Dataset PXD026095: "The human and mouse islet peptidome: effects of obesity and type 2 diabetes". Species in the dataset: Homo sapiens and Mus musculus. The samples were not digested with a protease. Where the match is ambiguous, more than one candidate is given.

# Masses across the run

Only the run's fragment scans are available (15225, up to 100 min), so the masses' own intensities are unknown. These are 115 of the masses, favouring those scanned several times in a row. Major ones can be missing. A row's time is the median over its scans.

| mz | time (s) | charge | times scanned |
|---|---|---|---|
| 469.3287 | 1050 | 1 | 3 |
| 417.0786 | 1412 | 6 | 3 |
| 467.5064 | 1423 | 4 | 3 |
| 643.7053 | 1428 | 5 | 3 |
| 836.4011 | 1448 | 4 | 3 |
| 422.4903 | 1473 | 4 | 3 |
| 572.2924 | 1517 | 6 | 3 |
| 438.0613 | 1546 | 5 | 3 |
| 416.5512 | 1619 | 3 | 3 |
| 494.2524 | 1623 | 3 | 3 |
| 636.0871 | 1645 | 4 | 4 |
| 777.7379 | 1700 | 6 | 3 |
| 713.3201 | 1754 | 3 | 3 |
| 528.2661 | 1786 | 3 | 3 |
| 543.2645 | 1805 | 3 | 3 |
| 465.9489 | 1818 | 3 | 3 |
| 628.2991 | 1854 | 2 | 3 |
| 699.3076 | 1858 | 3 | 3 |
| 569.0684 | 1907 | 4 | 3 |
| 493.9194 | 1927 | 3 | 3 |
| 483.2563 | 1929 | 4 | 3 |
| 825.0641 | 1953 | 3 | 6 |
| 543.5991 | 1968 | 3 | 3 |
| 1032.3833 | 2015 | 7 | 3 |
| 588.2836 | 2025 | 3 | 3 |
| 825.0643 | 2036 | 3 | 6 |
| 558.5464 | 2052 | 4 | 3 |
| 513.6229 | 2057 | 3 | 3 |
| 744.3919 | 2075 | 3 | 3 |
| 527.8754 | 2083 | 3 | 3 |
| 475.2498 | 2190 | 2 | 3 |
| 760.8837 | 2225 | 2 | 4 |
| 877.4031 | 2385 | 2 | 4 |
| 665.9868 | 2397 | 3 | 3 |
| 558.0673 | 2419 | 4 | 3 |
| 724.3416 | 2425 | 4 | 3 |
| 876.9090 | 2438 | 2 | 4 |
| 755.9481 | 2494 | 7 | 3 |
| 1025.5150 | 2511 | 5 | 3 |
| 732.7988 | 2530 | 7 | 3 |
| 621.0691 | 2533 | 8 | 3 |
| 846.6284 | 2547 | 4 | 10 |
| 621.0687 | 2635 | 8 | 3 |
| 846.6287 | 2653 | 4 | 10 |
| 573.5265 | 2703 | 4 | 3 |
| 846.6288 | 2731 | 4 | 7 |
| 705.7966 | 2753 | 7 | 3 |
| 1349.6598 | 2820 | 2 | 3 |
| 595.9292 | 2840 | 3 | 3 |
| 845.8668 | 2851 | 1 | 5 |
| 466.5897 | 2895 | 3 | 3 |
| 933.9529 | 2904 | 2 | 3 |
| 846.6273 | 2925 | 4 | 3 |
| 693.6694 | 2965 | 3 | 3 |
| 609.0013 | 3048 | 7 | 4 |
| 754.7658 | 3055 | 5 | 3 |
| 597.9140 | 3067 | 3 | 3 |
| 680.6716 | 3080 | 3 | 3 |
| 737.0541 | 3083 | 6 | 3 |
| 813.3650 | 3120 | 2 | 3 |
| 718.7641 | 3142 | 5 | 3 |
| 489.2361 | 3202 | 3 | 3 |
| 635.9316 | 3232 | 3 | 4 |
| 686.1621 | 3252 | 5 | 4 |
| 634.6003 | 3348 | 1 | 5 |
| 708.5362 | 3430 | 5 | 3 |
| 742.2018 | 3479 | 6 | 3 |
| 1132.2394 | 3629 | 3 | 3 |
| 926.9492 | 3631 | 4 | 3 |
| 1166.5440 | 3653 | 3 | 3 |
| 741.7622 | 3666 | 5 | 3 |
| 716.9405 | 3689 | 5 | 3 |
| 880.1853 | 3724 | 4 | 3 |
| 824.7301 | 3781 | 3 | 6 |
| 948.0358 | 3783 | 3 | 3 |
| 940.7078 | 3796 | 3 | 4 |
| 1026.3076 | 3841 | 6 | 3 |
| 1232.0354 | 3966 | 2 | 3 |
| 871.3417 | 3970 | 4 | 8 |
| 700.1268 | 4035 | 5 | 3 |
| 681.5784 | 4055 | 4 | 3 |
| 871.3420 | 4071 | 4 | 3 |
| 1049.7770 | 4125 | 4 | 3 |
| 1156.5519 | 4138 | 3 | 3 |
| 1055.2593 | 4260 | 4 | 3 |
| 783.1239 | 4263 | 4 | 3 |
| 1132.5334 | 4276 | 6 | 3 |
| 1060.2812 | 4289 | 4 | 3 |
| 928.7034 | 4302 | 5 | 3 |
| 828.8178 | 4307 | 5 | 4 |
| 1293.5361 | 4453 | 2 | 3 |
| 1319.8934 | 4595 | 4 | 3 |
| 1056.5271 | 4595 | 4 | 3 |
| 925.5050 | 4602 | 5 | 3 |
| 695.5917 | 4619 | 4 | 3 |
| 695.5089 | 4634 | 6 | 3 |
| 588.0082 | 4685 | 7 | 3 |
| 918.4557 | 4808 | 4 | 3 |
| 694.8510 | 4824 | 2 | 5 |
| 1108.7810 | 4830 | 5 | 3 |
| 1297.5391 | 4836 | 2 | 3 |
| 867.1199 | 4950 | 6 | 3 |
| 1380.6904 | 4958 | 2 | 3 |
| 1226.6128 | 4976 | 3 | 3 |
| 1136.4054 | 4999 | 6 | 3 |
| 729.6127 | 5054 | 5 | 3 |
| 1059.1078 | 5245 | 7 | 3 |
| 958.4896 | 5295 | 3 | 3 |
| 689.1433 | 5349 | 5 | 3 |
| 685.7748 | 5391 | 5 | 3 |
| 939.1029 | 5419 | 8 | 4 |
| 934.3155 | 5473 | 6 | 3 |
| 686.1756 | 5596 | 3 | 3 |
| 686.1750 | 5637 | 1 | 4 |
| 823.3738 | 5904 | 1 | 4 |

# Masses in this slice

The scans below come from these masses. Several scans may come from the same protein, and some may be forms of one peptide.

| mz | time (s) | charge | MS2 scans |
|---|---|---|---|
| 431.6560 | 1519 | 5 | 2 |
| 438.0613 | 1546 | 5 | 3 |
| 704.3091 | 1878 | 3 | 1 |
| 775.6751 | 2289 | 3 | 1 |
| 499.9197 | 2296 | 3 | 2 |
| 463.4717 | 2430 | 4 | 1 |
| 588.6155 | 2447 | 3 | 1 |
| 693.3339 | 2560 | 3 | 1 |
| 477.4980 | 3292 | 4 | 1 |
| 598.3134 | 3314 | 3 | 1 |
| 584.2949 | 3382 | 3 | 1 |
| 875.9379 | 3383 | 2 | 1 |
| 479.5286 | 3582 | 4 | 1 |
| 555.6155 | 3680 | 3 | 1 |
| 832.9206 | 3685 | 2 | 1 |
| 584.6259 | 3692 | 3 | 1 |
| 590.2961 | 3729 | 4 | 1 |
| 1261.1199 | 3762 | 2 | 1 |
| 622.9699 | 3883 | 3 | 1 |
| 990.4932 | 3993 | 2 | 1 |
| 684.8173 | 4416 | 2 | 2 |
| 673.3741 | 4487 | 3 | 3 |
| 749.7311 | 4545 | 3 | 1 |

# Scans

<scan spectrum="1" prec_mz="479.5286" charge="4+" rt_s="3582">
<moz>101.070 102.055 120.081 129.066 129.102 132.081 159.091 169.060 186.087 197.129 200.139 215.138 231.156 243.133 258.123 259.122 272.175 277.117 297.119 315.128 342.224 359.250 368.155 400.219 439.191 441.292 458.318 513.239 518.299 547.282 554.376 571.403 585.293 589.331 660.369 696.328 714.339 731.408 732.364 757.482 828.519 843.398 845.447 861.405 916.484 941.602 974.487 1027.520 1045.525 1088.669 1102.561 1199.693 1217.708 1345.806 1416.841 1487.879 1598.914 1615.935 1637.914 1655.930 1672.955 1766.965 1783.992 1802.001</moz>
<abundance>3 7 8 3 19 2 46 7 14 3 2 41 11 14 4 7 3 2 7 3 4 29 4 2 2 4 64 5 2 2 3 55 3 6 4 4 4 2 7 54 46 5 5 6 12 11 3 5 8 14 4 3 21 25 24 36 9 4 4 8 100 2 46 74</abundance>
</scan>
Leading candidate: LEGQAAKEFIAWLVKGR-(-0.98)
Estimated probability: 99%
Other candidates: n/a
Protein: Pro-glucagon (GCG, P01275, Homo sapiens)
Fragment matches: [(101.070, "imm(Q)"), (102.055, "imm(E)"), (120.081, "imm(F)"), (159.091, "imm(W)"), (186.087, "int(GQ)"), (200.139, "int(AK)"), (215.138, "a2"), (231.156, "y2"), (243.133, "b2"), (258.123, "int(AW)"), (277.117, "int(EF)"), (297.119, "int(EGQ-H2O)"), (315.128, "int(EGQ)"), (342.224, "y3-NH3"), (359.250, "y3"), (400.219, "int(AAKE)"), (441.292, "y4-NH3"), (458.318, "y4"), (518.299, "int(KEFI)"), (554.376, "y5-NH3"), (571.403, "y5"), (757.482, "y6"), (828.519, "y7"), (941.602, "y8"), (974.487, "b9"), (1088.669, "y9"), (1199.693, "y10-H2O"), (1217.708, "y10"), (1345.806, "y11"), (1416.841, "y12"), (1487.879, "y13"), (1598.914, "y14-NH3"), (1615.935, "y14"), (1655.930, "y15-NH3"), (1672.955, "y15"), (1783.992, "y16-H2O"), (1802.001, "y16")]

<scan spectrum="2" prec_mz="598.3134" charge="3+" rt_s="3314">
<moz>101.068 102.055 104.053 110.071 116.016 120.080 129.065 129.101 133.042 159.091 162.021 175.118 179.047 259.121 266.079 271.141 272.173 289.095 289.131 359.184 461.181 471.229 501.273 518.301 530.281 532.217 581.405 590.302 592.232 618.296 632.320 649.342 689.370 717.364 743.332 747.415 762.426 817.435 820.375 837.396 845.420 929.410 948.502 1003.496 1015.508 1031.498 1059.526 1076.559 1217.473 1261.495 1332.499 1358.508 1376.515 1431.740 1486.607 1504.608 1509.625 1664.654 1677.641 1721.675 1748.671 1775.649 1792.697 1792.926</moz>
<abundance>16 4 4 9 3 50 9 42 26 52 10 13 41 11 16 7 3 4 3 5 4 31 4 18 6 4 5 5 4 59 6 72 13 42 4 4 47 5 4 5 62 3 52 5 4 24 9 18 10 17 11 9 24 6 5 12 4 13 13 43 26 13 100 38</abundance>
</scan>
Leading candidate: RAQDFVQWLMNTKR
Estimated probability: 99%
Other candidates: n/a
Protein: Pro-glucagon (GCG, P01275, Homo sapiens)
Fragment matches: [(104.053, "imm(M)"), (120.080, "imm(F)"), (159.091, "imm(W)"), (175.118, "y1"), (359.184, "b6^2"), (471.229, "b4"), (501.273, "y4-NH3"), (518.301, "y4"), (590.302, "a5"), (618.296, "b5"), (632.320, "y5-NH3"), (649.342, "y5"), (689.370, "a6"), (717.364, "b6"), (762.426, "y6"), (845.420, "b7"), (948.502, "y7"), (1031.498, "b8"), (1059.526, "y8-NH3"), (1076.559, "y8"), (1792.926, "precursor")]

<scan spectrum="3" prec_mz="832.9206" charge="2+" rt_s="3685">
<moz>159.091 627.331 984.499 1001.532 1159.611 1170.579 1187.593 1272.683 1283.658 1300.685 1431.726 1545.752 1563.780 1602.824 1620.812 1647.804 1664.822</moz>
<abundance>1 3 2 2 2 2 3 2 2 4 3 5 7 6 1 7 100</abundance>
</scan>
Leading candidate: RRAQDFVQWLMNT
Estimated probability: 99%
Other candidates: n/a
Protein: Pro-glucagon (GCG, P01275, Homo sapiens)
Fragment matches: [(159.091, "imm(W)"), (627.331, "b5"), (984.499, "b8-NH3"), (1001.532, "b8"), (1159.611, "a9"), (1170.579, "b9-NH3"), (1187.593, "b9"), (1272.683, "a10"), (1283.658, "b10-NH3"), (1300.685, "b10"), (1431.726, "b11"), (1545.752, "b12"), (1664.822, "precursor")]

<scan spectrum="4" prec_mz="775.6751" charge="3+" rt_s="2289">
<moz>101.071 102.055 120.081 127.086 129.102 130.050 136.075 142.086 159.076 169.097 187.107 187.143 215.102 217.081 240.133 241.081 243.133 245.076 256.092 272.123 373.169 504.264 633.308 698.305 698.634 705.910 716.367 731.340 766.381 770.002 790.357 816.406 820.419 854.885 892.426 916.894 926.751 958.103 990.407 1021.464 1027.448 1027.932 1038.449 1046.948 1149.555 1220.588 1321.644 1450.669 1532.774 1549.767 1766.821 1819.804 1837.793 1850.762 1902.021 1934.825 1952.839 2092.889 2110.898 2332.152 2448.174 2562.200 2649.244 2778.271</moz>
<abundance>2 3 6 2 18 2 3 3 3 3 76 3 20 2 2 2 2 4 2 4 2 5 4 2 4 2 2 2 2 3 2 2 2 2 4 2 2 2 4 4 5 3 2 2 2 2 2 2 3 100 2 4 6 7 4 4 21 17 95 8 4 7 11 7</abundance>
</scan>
Leading candidate: DVGTDEEEETAKESTAEKDEL
Estimated probability: 99%
Other candidates: n/a
Protein: Endoplasmin (HSP90B1, P14625, Homo sapiens)
Fragment matches: [(102.055, "imm(E)"), (159.076, "int(GT)"), (187.107, "a2"), (215.102, "b2"), (217.081, "int(TD)"), (243.133, "y2-H2O"), (245.076, "int(DE)"), (272.123, "b3"), (373.169, "b4"), (504.264, "y4"), (633.308, "y5"), (770.002, "precursor-NH3^3"), (790.357, "y14^2"), (854.885, "y15^2"), (892.426, "y8"), (1021.464, "y9"), (1027.448, "y18^2"), (1046.948, "y19-H2O^2"), (1149.555, "y10"), (1220.588, "y11"), (1321.644, "y12"), (1450.669, "y13"), (1819.804, "y16-H2O"), (1837.793, "y16"), (1934.825, "y17-H2O"), (1952.839, "y17"), (2092.889, "y19-H2O"), (2110.898, "y19")]

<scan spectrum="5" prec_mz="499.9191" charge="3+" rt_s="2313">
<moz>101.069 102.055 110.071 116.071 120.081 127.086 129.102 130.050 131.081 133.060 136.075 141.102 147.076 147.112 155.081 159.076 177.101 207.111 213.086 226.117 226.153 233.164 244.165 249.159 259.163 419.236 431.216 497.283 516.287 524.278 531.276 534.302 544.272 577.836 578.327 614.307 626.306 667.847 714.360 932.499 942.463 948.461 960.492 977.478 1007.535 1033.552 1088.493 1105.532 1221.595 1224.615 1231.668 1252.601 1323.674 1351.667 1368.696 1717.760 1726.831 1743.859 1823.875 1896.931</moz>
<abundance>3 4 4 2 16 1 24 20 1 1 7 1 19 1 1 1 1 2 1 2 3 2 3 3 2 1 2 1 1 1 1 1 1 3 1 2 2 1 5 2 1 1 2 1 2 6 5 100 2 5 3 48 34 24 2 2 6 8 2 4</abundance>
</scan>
Leading candidate: YLDSRRAQDFVQ
Estimated probability: 85%
Other candidates: n/a
Protein: Pro-glucagon (GCG, P01275, Homo sapiens)
Fragment matches: [(101.069, "imm(Q)"), (120.081, "imm(F)"), (130.050, "y1-NH3"), (136.075, "imm(Y)"), (147.076, "y1"), (249.159, "a2"), (667.847, "y11^2"), (1105.532, "b9"), (1221.595, "y10"), (1252.601, "b10"), (1323.674, "a11"), (1351.667, "b11")]

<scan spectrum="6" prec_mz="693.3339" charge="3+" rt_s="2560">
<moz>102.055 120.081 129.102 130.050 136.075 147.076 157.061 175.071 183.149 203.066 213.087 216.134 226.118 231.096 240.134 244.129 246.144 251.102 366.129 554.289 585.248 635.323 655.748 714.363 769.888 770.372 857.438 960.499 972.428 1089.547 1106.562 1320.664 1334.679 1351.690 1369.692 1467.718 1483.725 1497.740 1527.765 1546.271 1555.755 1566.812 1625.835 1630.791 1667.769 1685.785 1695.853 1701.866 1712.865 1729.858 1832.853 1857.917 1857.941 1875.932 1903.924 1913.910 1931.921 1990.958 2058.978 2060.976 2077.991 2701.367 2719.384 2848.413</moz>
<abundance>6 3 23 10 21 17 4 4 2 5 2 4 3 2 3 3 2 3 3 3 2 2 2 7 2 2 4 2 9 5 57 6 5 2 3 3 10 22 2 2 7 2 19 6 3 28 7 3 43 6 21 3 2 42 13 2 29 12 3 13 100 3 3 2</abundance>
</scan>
Compared with scan 5, the neutral mass is about 580.24 Da heavier. Shared peaks include that scan's y1. Moved by the same mass: scan 5's b9 to 1685.785 (b14 here), b10 to 1832.853 (b15 here), b11 to 1931.921 (b16 here).
Leading candidate: SDYSKYLDSRRAQDFVQ
Estimated probability: 99%
Other candidates: n/a
Protein: Pro-glucagon (GCG, P01275, Homo sapiens)
Fragment matches: [(120.081, "imm(F)"), (130.050, "y1-NH3"), (136.075, "imm(Y)"), (147.076, "y1"), (175.071, "a2"), (203.066, "b2"), (216.134, "int(SK)"), (246.144, "y2"), (251.102, "int(YS)"), (366.129, "b3"), (972.428, "b8"), (1089.547, "y9-NH3"), (1106.562, "y9"), (1334.679, "y11"), (1497.740, "y12"), (1625.835, "y13"), (1667.769, "b14-H2O"), (1685.785, "b14"), (1695.853, "y14-NH3"), (1712.865, "y14"), (1832.853, "b15"), (1857.917, "y15-H2O"), (1875.932, "y15"), (1903.924, "a16"), (1913.910, "b16-H2O"), (1931.921, "b16"), (1990.958, "y16"), (2077.991, "precursor")]

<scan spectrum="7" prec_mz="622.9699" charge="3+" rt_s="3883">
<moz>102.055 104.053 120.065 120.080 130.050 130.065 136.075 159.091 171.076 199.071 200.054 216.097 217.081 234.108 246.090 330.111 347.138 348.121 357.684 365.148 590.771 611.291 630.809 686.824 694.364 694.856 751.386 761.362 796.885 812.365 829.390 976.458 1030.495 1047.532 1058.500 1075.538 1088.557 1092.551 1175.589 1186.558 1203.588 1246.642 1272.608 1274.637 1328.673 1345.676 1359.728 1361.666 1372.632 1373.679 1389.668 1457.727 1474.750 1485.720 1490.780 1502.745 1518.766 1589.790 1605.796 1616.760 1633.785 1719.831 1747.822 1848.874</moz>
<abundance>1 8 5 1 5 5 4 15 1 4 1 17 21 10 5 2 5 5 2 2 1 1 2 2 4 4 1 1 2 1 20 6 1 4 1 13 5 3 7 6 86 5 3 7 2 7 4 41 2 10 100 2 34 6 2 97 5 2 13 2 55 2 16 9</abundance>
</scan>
Relative to scan 3, this peptide measures about 202.06 Da heavier. Shifted by that mass: scan 3's b5 to 829.390 (b7 here), b8 to 1203.588 (b10 here), b9 to 1389.668 (b11 here), b10 to 1502.745 (b12 here), b11 to 1633.785 (b13 here).
Leading candidate: DSRRAQDFVQWLMNT
Estimated probability: 99%
Other candidates: n/a
Protein: Pro-glucagon (GCG, P01275, Homo sapiens)
Fragment matches: [(102.055, "y1-H2O"), (104.053, "imm(M)"), (120.065, "y1"), (120.080, "imm(F)"), (159.091, "imm(W)"), (216.097, "y2-H2O"), (217.081, "y2-NH3"), (234.108, "y2"), (246.090, "int(MN)"), (347.138, "y3-H2O"), (348.121, "y3-NH3"), (357.684, "b6^2"), (365.148, "y3"), (686.824, "b11-NH3^2"), (812.365, "b7-NH3"), (829.390, "b7"), (976.458, "b8"), (1058.500, "b9-NH3"), (1175.589, "a10"), (1186.558, "b10-NH3"), (1203.588, "b10"), (1361.666, "a11"), (1372.632, "b11-NH3"), (1389.668, "b11"), (1474.750, "a12"), (1485.720, "b12-NH3"), (1502.745, "b12"), (1605.796, "a13"), (1616.760, "b13-NH3"), (1633.785, "b13"), (1719.831, "a14"), (1747.822, "b14")]

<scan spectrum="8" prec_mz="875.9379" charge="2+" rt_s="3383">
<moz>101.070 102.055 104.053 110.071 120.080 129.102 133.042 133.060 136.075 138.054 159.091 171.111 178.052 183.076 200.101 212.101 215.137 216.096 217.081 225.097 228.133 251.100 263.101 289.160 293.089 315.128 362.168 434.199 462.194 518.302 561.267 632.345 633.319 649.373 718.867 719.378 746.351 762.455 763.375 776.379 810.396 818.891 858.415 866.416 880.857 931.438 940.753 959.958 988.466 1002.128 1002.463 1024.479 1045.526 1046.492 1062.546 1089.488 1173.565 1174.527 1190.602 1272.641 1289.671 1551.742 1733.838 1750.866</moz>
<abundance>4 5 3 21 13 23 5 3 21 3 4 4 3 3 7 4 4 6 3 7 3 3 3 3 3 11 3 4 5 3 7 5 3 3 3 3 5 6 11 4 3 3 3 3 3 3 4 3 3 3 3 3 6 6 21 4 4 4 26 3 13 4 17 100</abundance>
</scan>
Leading candidate: AQDFVQWLMNTKRN
Estimated probability: 99%
Other candidates: n/a
Protein: Pro-glucagon (GCG, P01275, Homo sapiens)
Fragment matches: [(101.070, "imm(Q)"), (104.053, "imm(M)"), (120.080, "imm(F)"), (133.060, "y1"), (159.091, "imm(W)"), (183.076, "b2-NH3"), (200.101, "b2"), (289.160, "y2"), (315.128, "b3"), (362.168, "int(DFV)"), (434.199, "a4"), (462.194, "b4"), (518.302, "y4"), (561.267, "b5"), (632.345, "y5"), (718.867, "y11^2"), (746.351, "y6-NH3"), (763.375, "y6"), (776.379, "y12^2"), (1045.526, "y8-NH3"), (1062.546, "y8"), (1173.565, "y9-NH3"), (1190.602, "y9"), (1272.641, "y10-NH3"), (1289.671, "y10"), (1551.742, "y12"), (1750.866, "precursor")]

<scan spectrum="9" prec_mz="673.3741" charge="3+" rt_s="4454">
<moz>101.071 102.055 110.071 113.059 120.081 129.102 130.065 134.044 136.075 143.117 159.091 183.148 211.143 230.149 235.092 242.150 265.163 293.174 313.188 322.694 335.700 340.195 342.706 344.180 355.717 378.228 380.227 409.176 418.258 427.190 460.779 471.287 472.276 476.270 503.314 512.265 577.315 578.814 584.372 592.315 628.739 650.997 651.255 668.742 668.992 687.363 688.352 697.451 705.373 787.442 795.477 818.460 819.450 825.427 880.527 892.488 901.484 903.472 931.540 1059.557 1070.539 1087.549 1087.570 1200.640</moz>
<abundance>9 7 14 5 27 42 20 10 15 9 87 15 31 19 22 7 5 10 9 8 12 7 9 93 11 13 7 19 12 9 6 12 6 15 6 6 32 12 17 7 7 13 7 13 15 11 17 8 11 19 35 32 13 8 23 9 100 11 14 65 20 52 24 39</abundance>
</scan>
Leading candidate: LAARDFINWLIQTKITD
Estimated probability: 99%
Other candidates: n/a
Protein: Pro-glucagon (GCG, P01275, Homo sapiens)
Fragment matches: [(101.071, "imm(Q)"), (120.081, "imm(F)"), (134.044, "y1"), (159.091, "imm(W)"), (235.092, "y2"), (471.287, "int(IQTK)"), (476.270, "y4"), (577.315, "y5"), (592.315, "b10-NH3^2"), (687.363, "y6-H2O"), (688.352, "y6-NH3"), (705.373, "y6"), (787.442, "b7"), (818.460, "y7"), (901.484, "b8"), (931.540, "y8"), (1070.539, "b9-NH3"), (1087.570, "b9"), (1200.640, "b10")]

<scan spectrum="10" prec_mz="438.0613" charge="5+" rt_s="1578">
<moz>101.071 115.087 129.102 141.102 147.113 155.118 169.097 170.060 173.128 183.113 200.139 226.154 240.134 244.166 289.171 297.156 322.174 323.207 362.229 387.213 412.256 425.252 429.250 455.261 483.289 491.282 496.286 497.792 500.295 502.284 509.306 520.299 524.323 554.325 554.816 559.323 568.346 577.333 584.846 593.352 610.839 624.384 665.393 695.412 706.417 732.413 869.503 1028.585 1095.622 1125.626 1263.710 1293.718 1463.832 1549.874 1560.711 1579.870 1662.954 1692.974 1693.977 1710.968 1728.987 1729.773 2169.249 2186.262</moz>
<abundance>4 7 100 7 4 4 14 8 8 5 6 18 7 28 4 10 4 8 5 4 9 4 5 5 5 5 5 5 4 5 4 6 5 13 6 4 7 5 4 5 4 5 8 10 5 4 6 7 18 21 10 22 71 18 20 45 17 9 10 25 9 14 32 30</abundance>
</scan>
Leading candidate: KAPAQKVPAQKATGQKAAPAPK
Estimated probability: 99%
Other candidates: n/a
Protein: Large ribosomal subunit protein eL14 (RPL14, P50914, Homo sapiens)
Fragment matches: [(101.071, "imm(Q)"), (129.102, "y1-H2O"), (147.113, "y1"), (183.113, "b2-NH3"), (200.139, "b2"), (226.154, "y2-H2O"), (240.134, "b5-NH3^2"), (244.166, "y2"), (297.156, "int(PAQ)"), (362.229, "b7^2"), (412.256, "y4"), (425.252, "int(PAQK)"), (483.289, "y5"), (496.286, "b5"), (520.299, "y11^2"), (554.325, "y6"), (624.384, "b6"), (665.393, "y7-NH3"), (706.417, "b7-NH3"), (732.413, "y15^2"), (1463.832, "y15"), (2186.262, "precursor")]

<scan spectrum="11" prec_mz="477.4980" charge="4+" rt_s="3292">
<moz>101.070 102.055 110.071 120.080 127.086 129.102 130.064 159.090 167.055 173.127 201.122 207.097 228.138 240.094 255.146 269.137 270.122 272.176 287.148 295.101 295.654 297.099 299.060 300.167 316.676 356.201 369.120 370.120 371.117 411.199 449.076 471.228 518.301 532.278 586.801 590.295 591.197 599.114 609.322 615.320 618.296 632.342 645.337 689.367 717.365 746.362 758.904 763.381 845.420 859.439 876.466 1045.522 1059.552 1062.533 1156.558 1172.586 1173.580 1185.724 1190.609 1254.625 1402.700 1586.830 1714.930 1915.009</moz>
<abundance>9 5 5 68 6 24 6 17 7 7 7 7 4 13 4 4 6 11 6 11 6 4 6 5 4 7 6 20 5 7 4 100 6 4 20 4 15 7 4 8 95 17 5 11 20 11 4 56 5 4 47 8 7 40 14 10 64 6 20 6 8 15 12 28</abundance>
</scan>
Relative to scan 2, the neutral mass is about 114.04 Da heavier. Shared peaks include that scan's b4, b5, b6 and b7. Moved by the same mass: that scan's y4 to 632.342 (y5 here), y5 to 763.381 (y6 here), y6 to 876.466 (y7 here), y7 to 1062.533 (y8 here), y8 to 1190.609 (y9 here).
Leading candidate: RAQDFVQWLMNTKRN
Estimated probability: 99%
Other candidates: n/a
Protein: Pro-glucagon (GCG, P01275, Homo sapiens)
Fragment matches: [(101.070, "imm(Q)"), (120.080, "imm(F)"), (159.090, "imm(W)"), (272.176, "int(WL-CO)"), (300.167, "int(WL)"), (316.676, "y5^2"), (356.201, "b3"), (471.228, "b4"), (518.301, "y4"), (586.801, "y9-H2O^2"), (615.320, "y5-NH3"), (618.296, "b5"), (632.342, "y5"), (645.337, "y10^2"), (689.367, "a6"), (717.365, "b6"), (746.362, "y6-NH3"), (763.381, "y6"), (845.420, "b7"), (859.439, "y7-NH3"), (876.466, "y7"), (1045.522, "y8-NH3"), (1062.533, "y8"), (1172.586, "y9-H2O"), (1173.580, "y9-NH3"), (1190.609, "y9")]

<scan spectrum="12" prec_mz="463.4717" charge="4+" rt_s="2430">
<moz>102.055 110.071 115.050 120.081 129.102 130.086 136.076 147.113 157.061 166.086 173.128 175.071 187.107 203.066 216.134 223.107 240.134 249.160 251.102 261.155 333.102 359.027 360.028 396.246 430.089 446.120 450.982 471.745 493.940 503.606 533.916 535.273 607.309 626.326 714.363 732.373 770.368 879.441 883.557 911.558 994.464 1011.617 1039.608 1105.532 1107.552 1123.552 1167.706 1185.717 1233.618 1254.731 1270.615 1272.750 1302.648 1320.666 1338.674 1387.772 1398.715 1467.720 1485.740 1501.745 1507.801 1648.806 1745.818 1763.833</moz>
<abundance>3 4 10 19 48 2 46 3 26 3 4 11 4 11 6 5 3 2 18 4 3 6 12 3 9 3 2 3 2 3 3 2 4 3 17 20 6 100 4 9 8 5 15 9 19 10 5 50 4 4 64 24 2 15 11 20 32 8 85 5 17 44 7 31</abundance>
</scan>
Compared with scan 6, the neutral mass is about 227.12 Da lighter. Recurring here: scan 6's b2. Shifted by that mass: scan 6's y9 to 879.441 (y7 here), y11 to 1107.552 (y9 here), y12 to 1270.615 (y10 here), y13 to 1398.715 (y11 here), y14 to 1485.740 (y12 here).
Leading candidate: SDYSKYLDSRRAQDF
Estimated probability: 99%
Other candidates: n/a
Protein: Pro-glucagon (GCG, P01275, Homo sapiens)
Fragment matches: [(120.081, "imm(F)"), (136.076, "imm(Y)"), (166.086, "y1"), (175.071, "a2"), (203.066, "b2"), (216.134, "int(SK)"), (223.107, "int(YS-CO)"), (251.102, "int(YS)"), (879.441, "y7"), (994.464, "y8"), (1107.552, "y9"), (1270.615, "y10"), (1398.715, "y11"), (1467.720, "y12-H2O"), (1485.740, "y12"), (1648.806, "y13"), (1745.818, "y14-H2O"), (1763.833, "y14")]

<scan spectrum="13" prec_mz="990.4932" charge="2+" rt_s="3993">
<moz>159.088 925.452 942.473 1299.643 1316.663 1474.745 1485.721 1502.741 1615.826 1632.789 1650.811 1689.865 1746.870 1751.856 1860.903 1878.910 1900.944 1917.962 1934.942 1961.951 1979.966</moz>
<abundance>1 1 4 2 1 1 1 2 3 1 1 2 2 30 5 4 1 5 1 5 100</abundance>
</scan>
Relative to scan 7, the neutral mass is about 113.08 Da heavier. Moved by the same mass: that scan's b7 to 942.473 (b8 here), b10 to 1316.663 (b11 here), b11 to 1502.741 (b12 here), b12 to 1615.826 (b13 here), b13 to 1746.870 (b14 here).
Leading candidate: LDSRRAQDFVQWLMNT
Estimated probability: 90%
Other candidates: n/a
Protein: Pro-glucagon (GCG, P01275, Homo sapiens)
Fragment matches: [(925.452, "b8-NH3"), (942.473, "b8"), (1299.643, "b11-NH3"), (1316.663, "b11"), (1474.745, "a12"), (1485.721, "b12-NH3"), (1502.741, "b12"), (1615.826, "b13"), (1746.870, "b14"), (1751.856, "y14"), (1860.903, "b15"), (1979.966, "precursor")]

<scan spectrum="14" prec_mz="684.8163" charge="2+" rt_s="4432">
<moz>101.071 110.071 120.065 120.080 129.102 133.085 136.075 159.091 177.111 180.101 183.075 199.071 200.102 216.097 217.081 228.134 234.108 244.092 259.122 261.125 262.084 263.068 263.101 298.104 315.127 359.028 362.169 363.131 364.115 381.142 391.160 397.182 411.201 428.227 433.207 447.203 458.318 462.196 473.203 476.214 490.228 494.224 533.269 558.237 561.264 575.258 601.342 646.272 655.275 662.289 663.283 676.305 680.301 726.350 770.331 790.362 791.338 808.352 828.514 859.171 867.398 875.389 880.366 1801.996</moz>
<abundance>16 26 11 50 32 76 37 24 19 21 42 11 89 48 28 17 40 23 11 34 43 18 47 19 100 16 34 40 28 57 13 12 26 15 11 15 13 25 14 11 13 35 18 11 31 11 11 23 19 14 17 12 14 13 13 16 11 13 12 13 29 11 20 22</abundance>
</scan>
Compared with scan 8, the neutral mass is about 382.24 Da lighter. Recurring here: that scan's b2, b3, b4 and b5. Shifted by that mass: scan 8's y6 to 381.142 (y3 here), y8 to 680.301 (y5 here), y9 to 808.352 (y6 here).
Leading candidate: AQDFVQWLM(+15.99)NT
Estimated probability: 99%
Other candidates: n/a
Protein: Pro-glucagon (GCG, P01275, Homo sapiens)
Fragment matches: [(101.071, "imm(Q)"), (120.065, "y1"), (120.080, "imm(F)"), (159.091, "imm(W)"), (183.075, "b2-NH3"), (200.102, "b2"), (216.097, "y2-H2O"), (217.081, "y2-NH3"), (228.134, "int(VQ)"), (234.108, "y2"), (244.092, "int(QD)"), (261.125, "int(LM(+15.99))"), (262.084, "int(M(+15.99)N)"), (263.101, "int(DF)"), (298.104, "b3-NH3"), (315.127, "b3"), (362.169, "int(DFV)"), (363.131, "y3-H2O"), (364.115, "y3-NH3"), (381.142, "y3"), (391.160, "int(QDF)"), (428.227, "int(QWL)"), (447.203, "int(WLM(+15.99))"), (462.196, "b4"), (476.214, "y4-H2O"), (490.228, "int(QDFV)"), (494.224, "y4"), (533.269, "a5"), (561.264, "b5"), (575.258, "int(QWLM(+15.99))"), (662.289, "y5-H2O"), (663.283, "y5-NH3"), (676.305, "precursor-NH3^2"), (680.301, "y5"), (790.362, "y6-H2O"), (791.338, "y6-NH3"), (808.352, "y6"), (875.389, "b7")]

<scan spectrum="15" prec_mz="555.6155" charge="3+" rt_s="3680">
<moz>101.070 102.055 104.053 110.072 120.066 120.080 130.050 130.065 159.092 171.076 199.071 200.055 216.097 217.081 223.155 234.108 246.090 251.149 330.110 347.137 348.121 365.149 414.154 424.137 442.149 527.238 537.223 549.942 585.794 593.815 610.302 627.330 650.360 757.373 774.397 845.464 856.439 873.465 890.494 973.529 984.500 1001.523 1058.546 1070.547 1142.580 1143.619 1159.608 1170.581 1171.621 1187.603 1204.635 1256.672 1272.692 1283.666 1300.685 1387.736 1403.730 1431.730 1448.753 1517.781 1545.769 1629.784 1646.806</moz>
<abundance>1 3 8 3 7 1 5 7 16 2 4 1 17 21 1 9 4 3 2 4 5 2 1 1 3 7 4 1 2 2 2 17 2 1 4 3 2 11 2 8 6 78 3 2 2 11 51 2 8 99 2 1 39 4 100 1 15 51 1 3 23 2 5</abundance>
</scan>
Same neutral mass as scan 3, in a different charge state and at about the same time. Shared peaks include scan 3's b5, b8, b9, b10, b11 and b12.
Leading candidate: RRAQDFVQWLMNT
Estimated probability: 99%
Other candidates: n/a
Protein: Pro-glucagon (GCG, P01275, Homo sapiens)
Fragment matches: [(101.070, "imm(Q)"), (102.055, "y1-H2O"), (104.053, "imm(M)"), (120.066, "y1"), (120.080, "imm(F)"), (159.092, "imm(W)"), (216.097, "y2-H2O"), (217.081, "y2-NH3"), (234.108, "y2"), (246.090, "int(MN)"), (347.137, "y3-H2O"), (348.121, "y3-NH3"), (365.149, "y3"), (549.942, "precursor-NH3^3"), (585.794, "b9-NH3^2"), (610.302, "b5-NH3"), (627.330, "b5"), (757.373, "b6-NH3"), (774.397, "b6"), (856.439, "b7-NH3"), (873.465, "b7"), (973.529, "a8"), (984.500, "b8-NH3"), (1001.523, "b8"), (1159.608, "a9"), (1170.581, "b9-NH3"), (1187.603, "b9"), (1272.692, "a10"), (1283.666, "b10-NH3"), (1300.685, "b10"), (1403.730, "a11"), (1431.730, "b11"), (1517.781, "a12"), (1545.769, "b12")]

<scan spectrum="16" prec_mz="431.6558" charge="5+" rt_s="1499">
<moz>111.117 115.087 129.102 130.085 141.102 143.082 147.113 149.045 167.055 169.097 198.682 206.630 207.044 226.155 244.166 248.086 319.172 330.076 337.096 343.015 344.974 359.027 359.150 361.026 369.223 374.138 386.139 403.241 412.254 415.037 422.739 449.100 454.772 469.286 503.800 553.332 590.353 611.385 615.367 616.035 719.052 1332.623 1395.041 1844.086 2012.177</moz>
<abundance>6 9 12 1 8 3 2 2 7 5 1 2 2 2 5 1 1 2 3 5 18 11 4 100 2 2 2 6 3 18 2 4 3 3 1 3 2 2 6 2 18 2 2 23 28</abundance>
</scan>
Leading candidate: AAPAPKAQKGQKAPAQKAPAPK
Estimated probability: 90%
Other candidates: n/a
Protein: Large ribosomal subunit protein eL14 (RPL14, P50914, Homo sapiens)
Fragment matches: [(115.087, "a2"), (129.102, "y1-H2O"), (130.085, "y1-NH3"), (143.082, "b2"), (147.113, "y1"), (206.630, "y4^2"), (226.155, "y2-H2O"), (244.166, "y2"), (403.241, "y20^5"), (412.254, "y4"), (611.385, "y6"), (615.367, "y18^3"), (1844.086, "y18"), (2012.177, "y20")]

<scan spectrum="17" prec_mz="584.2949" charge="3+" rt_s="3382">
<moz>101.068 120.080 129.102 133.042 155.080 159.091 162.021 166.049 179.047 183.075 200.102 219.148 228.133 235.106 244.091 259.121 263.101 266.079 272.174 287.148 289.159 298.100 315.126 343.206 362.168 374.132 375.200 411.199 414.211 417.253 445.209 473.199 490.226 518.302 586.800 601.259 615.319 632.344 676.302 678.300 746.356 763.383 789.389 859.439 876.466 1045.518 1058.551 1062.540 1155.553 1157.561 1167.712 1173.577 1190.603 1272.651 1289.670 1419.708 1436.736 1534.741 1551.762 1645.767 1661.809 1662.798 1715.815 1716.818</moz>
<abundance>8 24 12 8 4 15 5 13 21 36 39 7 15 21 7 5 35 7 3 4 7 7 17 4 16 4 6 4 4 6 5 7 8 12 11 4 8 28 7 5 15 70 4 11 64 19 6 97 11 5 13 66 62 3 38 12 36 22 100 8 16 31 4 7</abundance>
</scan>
The same neutral mass as scan 8, in a different charge state and at about the same time. Recurring here: scan 8's y2, y4, y5, y6, y8, y9, y10 and y12.
Leading candidate: AQDFVQWLMNTKRN
Estimated probability: 99%
Other candidates: n/a
Protein: Pro-glucagon (GCG, P01275, Homo sapiens)
Fragment matches: [(120.080, "imm(F)"), (159.091, "imm(W)"), (183.075, "b2-NH3"), (200.102, "b2"), (228.133, "int(VQ)"), (235.106, "int(DF-CO)"), (244.091, "int(QD)"), (263.101, "int(DF)"), (289.159, "y2"), (298.100, "b3-NH3"), (315.126, "b3"), (362.168, "int(DFV)"), (375.200, "int(FVQ)"), (414.211, "int(VQW)"), (417.253, "y3"), (490.226, "int(QDFV)"), (518.302, "y4"), (586.800, "y9-H2O^2"), (615.319, "y5-NH3"), (632.344, "y5"), (746.356, "y6-NH3"), (763.383, "y6"), (859.439, "y7-NH3"), (876.466, "y7"), (1045.518, "y8-NH3"), (1062.540, "y8"), (1173.577, "y9-NH3"), (1190.603, "y9"), (1272.651, "y10-NH3"), (1289.670, "y10"), (1419.708, "y11-NH3"), (1436.736, "y11"), (1534.741, "y12-NH3"), (1551.762, "y12"), (1661.809, "y13-H2O"), (1662.798, "y13-NH3")]

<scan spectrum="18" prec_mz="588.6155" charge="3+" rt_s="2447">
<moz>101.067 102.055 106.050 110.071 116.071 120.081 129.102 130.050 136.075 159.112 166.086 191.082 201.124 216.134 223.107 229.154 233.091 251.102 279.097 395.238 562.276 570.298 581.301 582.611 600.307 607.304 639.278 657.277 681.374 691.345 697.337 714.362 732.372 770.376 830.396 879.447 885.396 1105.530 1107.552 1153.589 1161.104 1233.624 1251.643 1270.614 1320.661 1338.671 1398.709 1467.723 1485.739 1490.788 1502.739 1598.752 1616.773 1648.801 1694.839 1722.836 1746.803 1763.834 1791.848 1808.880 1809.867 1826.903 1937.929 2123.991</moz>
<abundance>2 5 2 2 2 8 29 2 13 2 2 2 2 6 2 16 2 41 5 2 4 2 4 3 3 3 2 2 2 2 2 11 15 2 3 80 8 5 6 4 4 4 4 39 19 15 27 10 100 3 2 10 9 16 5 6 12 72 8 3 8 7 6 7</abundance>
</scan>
Compared with scan 12, this peptide measures about 87.03 Da lighter. Recurring here: scan 12's y1, y7, y9, y10, y11, y12 and y13.
Leading candidate: DYSKYLDSRRAQDF
Estimated probability: 99%
Other candidates: n/a
Protein: Pro-glucagon (GCG, P01275, Homo sapiens)
Fragment matches: [(120.081, "imm(F)"), (136.075, "imm(Y)"), (166.086, "y1"), (216.134, "int(SK)"), (251.102, "a2"), (279.097, "b2"), (582.611, "precursor-H2O^3"), (639.278, "b5-H2O"), (691.345, "y11-NH3^2"), (770.376, "b6"), (879.447, "y7"), (885.396, "b7"), (1107.552, "y9"), (1270.614, "y10"), (1398.709, "y11"), (1467.723, "y12-H2O"), (1485.739, "y12"), (1598.752, "b13"), (1648.801, "y13"), (1763.834, "precursor")]

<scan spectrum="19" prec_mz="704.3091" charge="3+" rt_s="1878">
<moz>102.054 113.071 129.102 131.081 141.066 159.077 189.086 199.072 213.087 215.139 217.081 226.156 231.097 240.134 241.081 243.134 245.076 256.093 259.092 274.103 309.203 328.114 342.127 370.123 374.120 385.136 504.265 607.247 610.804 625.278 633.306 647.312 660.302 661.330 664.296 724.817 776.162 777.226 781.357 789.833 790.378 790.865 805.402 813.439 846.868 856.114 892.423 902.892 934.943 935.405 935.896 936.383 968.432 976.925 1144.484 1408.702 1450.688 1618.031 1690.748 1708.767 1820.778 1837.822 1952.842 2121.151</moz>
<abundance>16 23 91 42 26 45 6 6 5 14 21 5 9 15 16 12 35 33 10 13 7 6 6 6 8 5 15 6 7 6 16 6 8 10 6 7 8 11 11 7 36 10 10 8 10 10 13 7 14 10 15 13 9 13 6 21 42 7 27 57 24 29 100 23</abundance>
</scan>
Against scan 4, this peptide measures about 214.10 Da lighter. Shared peaks include that scan's y4, y5, y8, y13, y16 and y17. Moved by the same mass: scan 4's b4 to 159.077 (b2 here).
Leading candidate: GTDEEEETAKESTAEKDEL
Estimated probability: 99%
Other candidates: n/a
Protein: Endoplasmin (HSP90B1, P14625, Homo sapiens)
Fragment matches: [(102.054, "imm(E)"), (131.081, "a2"), (141.066, "b2-H2O"), (159.077, "b2"), (189.086, "int(ST)"), (199.072, "int(TD-H2O)"), (213.087, "int(ET-H2O)"), (217.081, "int(TD)"), (231.097, "int(ET)"), (241.081, "int(EE-H2O)"), (243.134, "y2-H2O"), (245.076, "int(DE)"), (256.093, "b3-H2O"), (259.092, "int(EE)"), (274.103, "b3"), (374.120, "int(DEE)"), (385.136, "b4-H2O"), (504.265, "y4"), (610.804, "y11^2"), (633.306, "y5"), (661.330, "y12^2"), (781.357, "y14-H2O^2"), (790.378, "y14^2"), (805.402, "y7"), (892.423, "y8"), (976.925, "y17^2"), (1450.688, "y13"), (1690.748, "y15-H2O"), (1708.767, "y15"), (1820.778, "y16-NH3"), (1837.822, "y16"), (1952.842, "y17")]

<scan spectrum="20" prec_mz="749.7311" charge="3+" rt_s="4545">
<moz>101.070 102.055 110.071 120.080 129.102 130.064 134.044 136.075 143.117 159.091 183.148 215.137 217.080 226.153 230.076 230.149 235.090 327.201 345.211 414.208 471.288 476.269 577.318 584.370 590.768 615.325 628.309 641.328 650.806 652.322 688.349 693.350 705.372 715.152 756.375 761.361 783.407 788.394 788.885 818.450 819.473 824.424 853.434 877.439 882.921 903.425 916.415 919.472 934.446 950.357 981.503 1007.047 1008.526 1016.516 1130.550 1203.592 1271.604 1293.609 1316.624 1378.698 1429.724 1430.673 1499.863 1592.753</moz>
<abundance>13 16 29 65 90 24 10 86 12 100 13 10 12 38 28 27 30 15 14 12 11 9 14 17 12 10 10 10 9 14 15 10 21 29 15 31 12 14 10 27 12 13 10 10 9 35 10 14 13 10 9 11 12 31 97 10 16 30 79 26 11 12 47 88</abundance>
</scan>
Against scan 9, this peptide measures about 229.07 Da heavier. The peaks in common include that scan's y1, y2, y4, y5, y6 and y7. Shifted by that mass: scan 9's b7 to 1016.516 (b9 here), b8 to 1130.550 (b10 here), b9 to 1316.624 (b11 here), b10 to 1429.724 (b12 here).
Leading candidate: DNLAARDFINWLIQTKITD
Estimated probability: 99%
Other candidates: n/a
Protein: Pro-glucagon (GCG, P01275, Homo sapiens)
Fragment matches: [(101.070, "imm(Q)"), (120.080, "imm(F)"), (134.044, "y1"), (159.091, "imm(W)"), (215.137, "int(IT)"), (217.080, "y2-H2O"), (230.076, "b2"), (230.149, "int(TK)"), (235.090, "y2"), (414.208, "int(INW)"), (471.288, "int(IQTK)"), (476.269, "y4"), (577.318, "y5"), (641.328, "b6"), (688.349, "y6-NH3"), (705.372, "y6"), (756.375, "b7"), (818.450, "y7"), (877.439, "b15-H2O^2"), (903.425, "b8"), (1007.047, "b17^2"), (1016.516, "b9"), (1130.550, "b10"), (1316.624, "b11"), (1429.724, "b12")]

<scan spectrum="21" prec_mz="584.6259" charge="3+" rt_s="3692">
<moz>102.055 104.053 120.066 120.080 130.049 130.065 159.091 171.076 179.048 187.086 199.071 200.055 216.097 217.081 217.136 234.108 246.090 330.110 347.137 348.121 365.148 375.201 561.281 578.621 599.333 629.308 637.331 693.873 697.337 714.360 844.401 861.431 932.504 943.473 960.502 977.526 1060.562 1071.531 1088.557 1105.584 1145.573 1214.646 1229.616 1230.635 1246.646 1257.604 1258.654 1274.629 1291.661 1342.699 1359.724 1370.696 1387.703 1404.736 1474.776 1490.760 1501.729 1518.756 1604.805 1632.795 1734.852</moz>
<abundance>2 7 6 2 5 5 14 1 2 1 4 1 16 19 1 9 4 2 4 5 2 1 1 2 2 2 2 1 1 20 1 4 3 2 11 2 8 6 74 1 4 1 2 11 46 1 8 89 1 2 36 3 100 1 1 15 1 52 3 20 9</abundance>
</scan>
Relative to scan 3, this peptide measures about 87.03 Da heavier. Moved by the same mass: that scan's b5 to 714.360 (b6 here), b8 to 1088.557 (b9 here), b9 to 1274.629 (b10 here), b10 to 1387.703 (b11 here), b11 to 1518.756 (b12 here).
Leading candidate: SRRAQDFVQWLMNT
Estimated probability: 99%
Other candidates: n/a
Protein: Pro-glucagon (GCG, P01275, Homo sapiens)
Fragment matches: [(102.055, "y1-H2O"), (104.053, "imm(M)"), (120.066, "y1"), (120.080, "imm(F)"), (159.091, "imm(W)"), (216.097, "y2-H2O"), (217.081, "y2-NH3"), (234.108, "y2"), (246.090, "int(MN)"), (347.137, "y3-H2O"), (348.121, "y3-NH3"), (365.148, "y3"), (375.201, "int(FVQ)"), (561.281, "int(FVQW)"), (578.621, "precursor-H2O^3"), (599.333, "b5"), (629.308, "b10-NH3^2"), (697.337, "b6-NH3"), (714.360, "b6"), (844.401, "b7-NH3"), (861.431, "b7"), (932.504, "a8"), (943.473, "b8-NH3"), (960.502, "b8"), (1060.562, "a9"), (1071.531, "b9-NH3"), (1088.557, "b9"), (1246.646, "a10"), (1257.604, "b10-NH3"), (1274.629, "b10"), (1359.724, "a11"), (1370.696, "b11-NH3"), (1387.703, "b11"), (1490.760, "a12"), (1501.729, "b12-NH3"), (1518.756, "b12"), (1604.805, "a13"), (1632.795, "b13")]

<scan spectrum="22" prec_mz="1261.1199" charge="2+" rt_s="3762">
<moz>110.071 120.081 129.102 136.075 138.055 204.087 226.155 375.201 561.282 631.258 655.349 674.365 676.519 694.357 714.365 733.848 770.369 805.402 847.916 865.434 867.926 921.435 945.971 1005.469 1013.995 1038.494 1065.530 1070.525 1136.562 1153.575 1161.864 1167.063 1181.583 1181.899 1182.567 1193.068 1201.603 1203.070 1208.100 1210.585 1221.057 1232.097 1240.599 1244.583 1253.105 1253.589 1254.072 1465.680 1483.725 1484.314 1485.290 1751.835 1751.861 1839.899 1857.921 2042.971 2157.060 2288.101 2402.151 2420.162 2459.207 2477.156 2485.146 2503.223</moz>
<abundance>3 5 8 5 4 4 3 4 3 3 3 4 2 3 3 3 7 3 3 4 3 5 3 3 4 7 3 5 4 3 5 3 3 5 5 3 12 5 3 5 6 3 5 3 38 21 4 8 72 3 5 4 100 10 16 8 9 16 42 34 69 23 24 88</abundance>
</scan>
Against scan 13, this peptide measures about 541.25 Da heavier. The peaks in common include scan 13's y14. Shifted by that mass: that scan's b8 to 1483.725 (b12 here), b11 to 1857.921 (b15 here), b13 to 2157.060 (b17 here), b14 to 2288.101 (b18 here), b15 to 2402.151 (b19 here).
Leading candidate: YSKYLDSRRAQDFVQWLMNT
Estimated probability: 90%
Other candidates: n/a
Protein: Pro-glucagon (GCG, P01275, Homo sapiens)
Fragment matches: [(120.081, "imm(F)"), (136.075, "imm(Y)"), (375.201, "int(FVQ)"), (561.282, "int(FVQW)"), (655.349, "b5"), (733.848, "b12-NH3^2"), (770.369, "b6"), (865.434, "b14^2"), (867.926, "y14-NH3^2"), (1013.995, "b16-NH3^2"), (1038.494, "y8"), (1070.525, "b17-NH3^2"), (1193.068, "b19-NH3^2"), (1201.603, "b19^2"), (1483.725, "b12"), (1751.861, "y14"), (1839.899, "b15-H2O"), (1857.921, "b15"), (2157.060, "b17"), (2288.101, "b18"), (2402.151, "b19")]

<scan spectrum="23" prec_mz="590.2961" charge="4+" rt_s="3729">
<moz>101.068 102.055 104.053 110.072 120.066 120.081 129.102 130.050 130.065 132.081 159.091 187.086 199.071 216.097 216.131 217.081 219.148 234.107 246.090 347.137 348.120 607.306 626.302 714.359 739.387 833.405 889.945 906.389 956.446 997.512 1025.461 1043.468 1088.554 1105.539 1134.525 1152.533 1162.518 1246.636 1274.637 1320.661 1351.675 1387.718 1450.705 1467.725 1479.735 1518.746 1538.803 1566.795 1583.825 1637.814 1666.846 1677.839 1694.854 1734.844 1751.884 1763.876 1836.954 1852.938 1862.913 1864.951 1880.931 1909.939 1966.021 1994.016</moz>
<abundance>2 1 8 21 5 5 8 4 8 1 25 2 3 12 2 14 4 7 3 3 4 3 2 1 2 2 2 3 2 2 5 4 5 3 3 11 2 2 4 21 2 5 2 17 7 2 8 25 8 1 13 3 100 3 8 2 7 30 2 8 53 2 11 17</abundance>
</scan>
Relative to scan 22, the neutral mass is about 163.07 Da lighter. Shifted by that mass: scan 22's b6 to 607.306 (b5 here), b12 to 1320.661 (b11 here), b15 to 1694.854 (b14 here), b17 to 1994.016 (b16 here).
Leading candidate: SKYLDSRRAQDFVQWLMNT
Estimated probability: 99%
Other candidates: n/a
Protein: Pro-glucagon (GCG, P01275, Homo sapiens)
Fragment matches: [(102.055, "y1-H2O"), (104.053, "imm(M)"), (120.066, "y1"), (120.081, "imm(F)"), (159.091, "imm(W)"), (216.097, "y2-H2O"), (216.131, "b2"), (217.081, "y2-NH3"), (234.107, "y2"), (246.090, "int(MN)"), (347.137, "y3-H2O"), (348.120, "y3-NH3"), (607.306, "b5"), (833.405, "b7-NH3"), (997.512, "b16^2"), (1320.661, "b11"), (1450.705, "b12-NH3"), (1467.725, "b12"), (1538.803, "a13"), (1566.795, "b13"), (1677.839, "b14-NH3"), (1694.854, "b14"), (1734.844, "y14-NH3"), (1852.938, "a15"), (1862.913, "b15-H2O"), (1880.931, "b15"), (1966.021, "a16"), (1994.016, "b16")]

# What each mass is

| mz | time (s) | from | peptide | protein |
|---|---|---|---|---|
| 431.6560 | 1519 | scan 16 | AAPAPKAQKGQKAPAQKAPAPK | RPL14 |
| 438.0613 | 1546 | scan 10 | KAPAQKVPAQKATGQKAAPAPK | RPL14 |
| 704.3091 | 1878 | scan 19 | GTDEEEETAKESTAEKDEL | HSP90B1 |
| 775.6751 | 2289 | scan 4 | DVGTDEEEETAKESTAEKDEL | HSP90B1 |
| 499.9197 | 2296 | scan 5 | YLDSRRAQDFVQ | GCG |
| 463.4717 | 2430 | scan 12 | SDYSKYLDSRRAQDF | GCG |
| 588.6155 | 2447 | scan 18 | DYSKYLDSRRAQDF | GCG |
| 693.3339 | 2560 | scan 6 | SDYSKYLDSRRAQDFVQ | GCG |
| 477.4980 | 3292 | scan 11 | RAQDFVQWLMNTKRN | GCG |
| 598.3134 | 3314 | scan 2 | RAQDFVQWLMNTKR | GCG |
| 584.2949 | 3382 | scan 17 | AQDFVQWLMNTKRN | GCG |
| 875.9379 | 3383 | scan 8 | AQDFVQWLMNTKRN | GCG |
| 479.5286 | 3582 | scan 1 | LEGQAAKEFIAWLVKGR-(-0.98) | GCG |
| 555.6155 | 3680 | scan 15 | RRAQDFVQWLMNT | GCG |
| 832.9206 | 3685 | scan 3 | RRAQDFVQWLMNT | GCG |
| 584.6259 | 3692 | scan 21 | SRRAQDFVQWLMNT | GCG |
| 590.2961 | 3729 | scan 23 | SKYLDSRRAQDFVQWLMNT | GCG |
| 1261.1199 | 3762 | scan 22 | YSKYLDSRRAQDFVQWLMNT | GCG |
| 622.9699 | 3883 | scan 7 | DSRRAQDFVQWLMNT | GCG |
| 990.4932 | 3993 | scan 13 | LDSRRAQDFVQWLMNT | GCG |
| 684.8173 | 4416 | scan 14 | AQDFVQWLM(+15.99)NT | GCG |
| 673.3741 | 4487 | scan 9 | LAARDFINWLIQTKITD | GCG |
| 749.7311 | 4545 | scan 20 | DNLAARDFINWLIQTKITD | GCG |

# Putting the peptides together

- Scans 1, 2, 3, 5, 6, 7, 8, 9, 11, 12, 13, 14, 15, 17, 18, 20, 21, 22 and 23: 17 peptides of Pro-glucagon (GCG, P01275, Homo sapiens). These scans cover residues 60-84, 111-127 and 160-178 of its 180 residues.
- Scans 4 and 19: 2 peptides of Endoplasmin (HSP90B1, P14625, Homo sapiens). These scans cover residues 783-803 of its 803 residues.
- Scans 10 and 16: 2 peptides of Large ribosomal subunit protein eL14 (RPL14, P50914, Homo sapiens). These scans cover residues 172-209 of its 215 residues.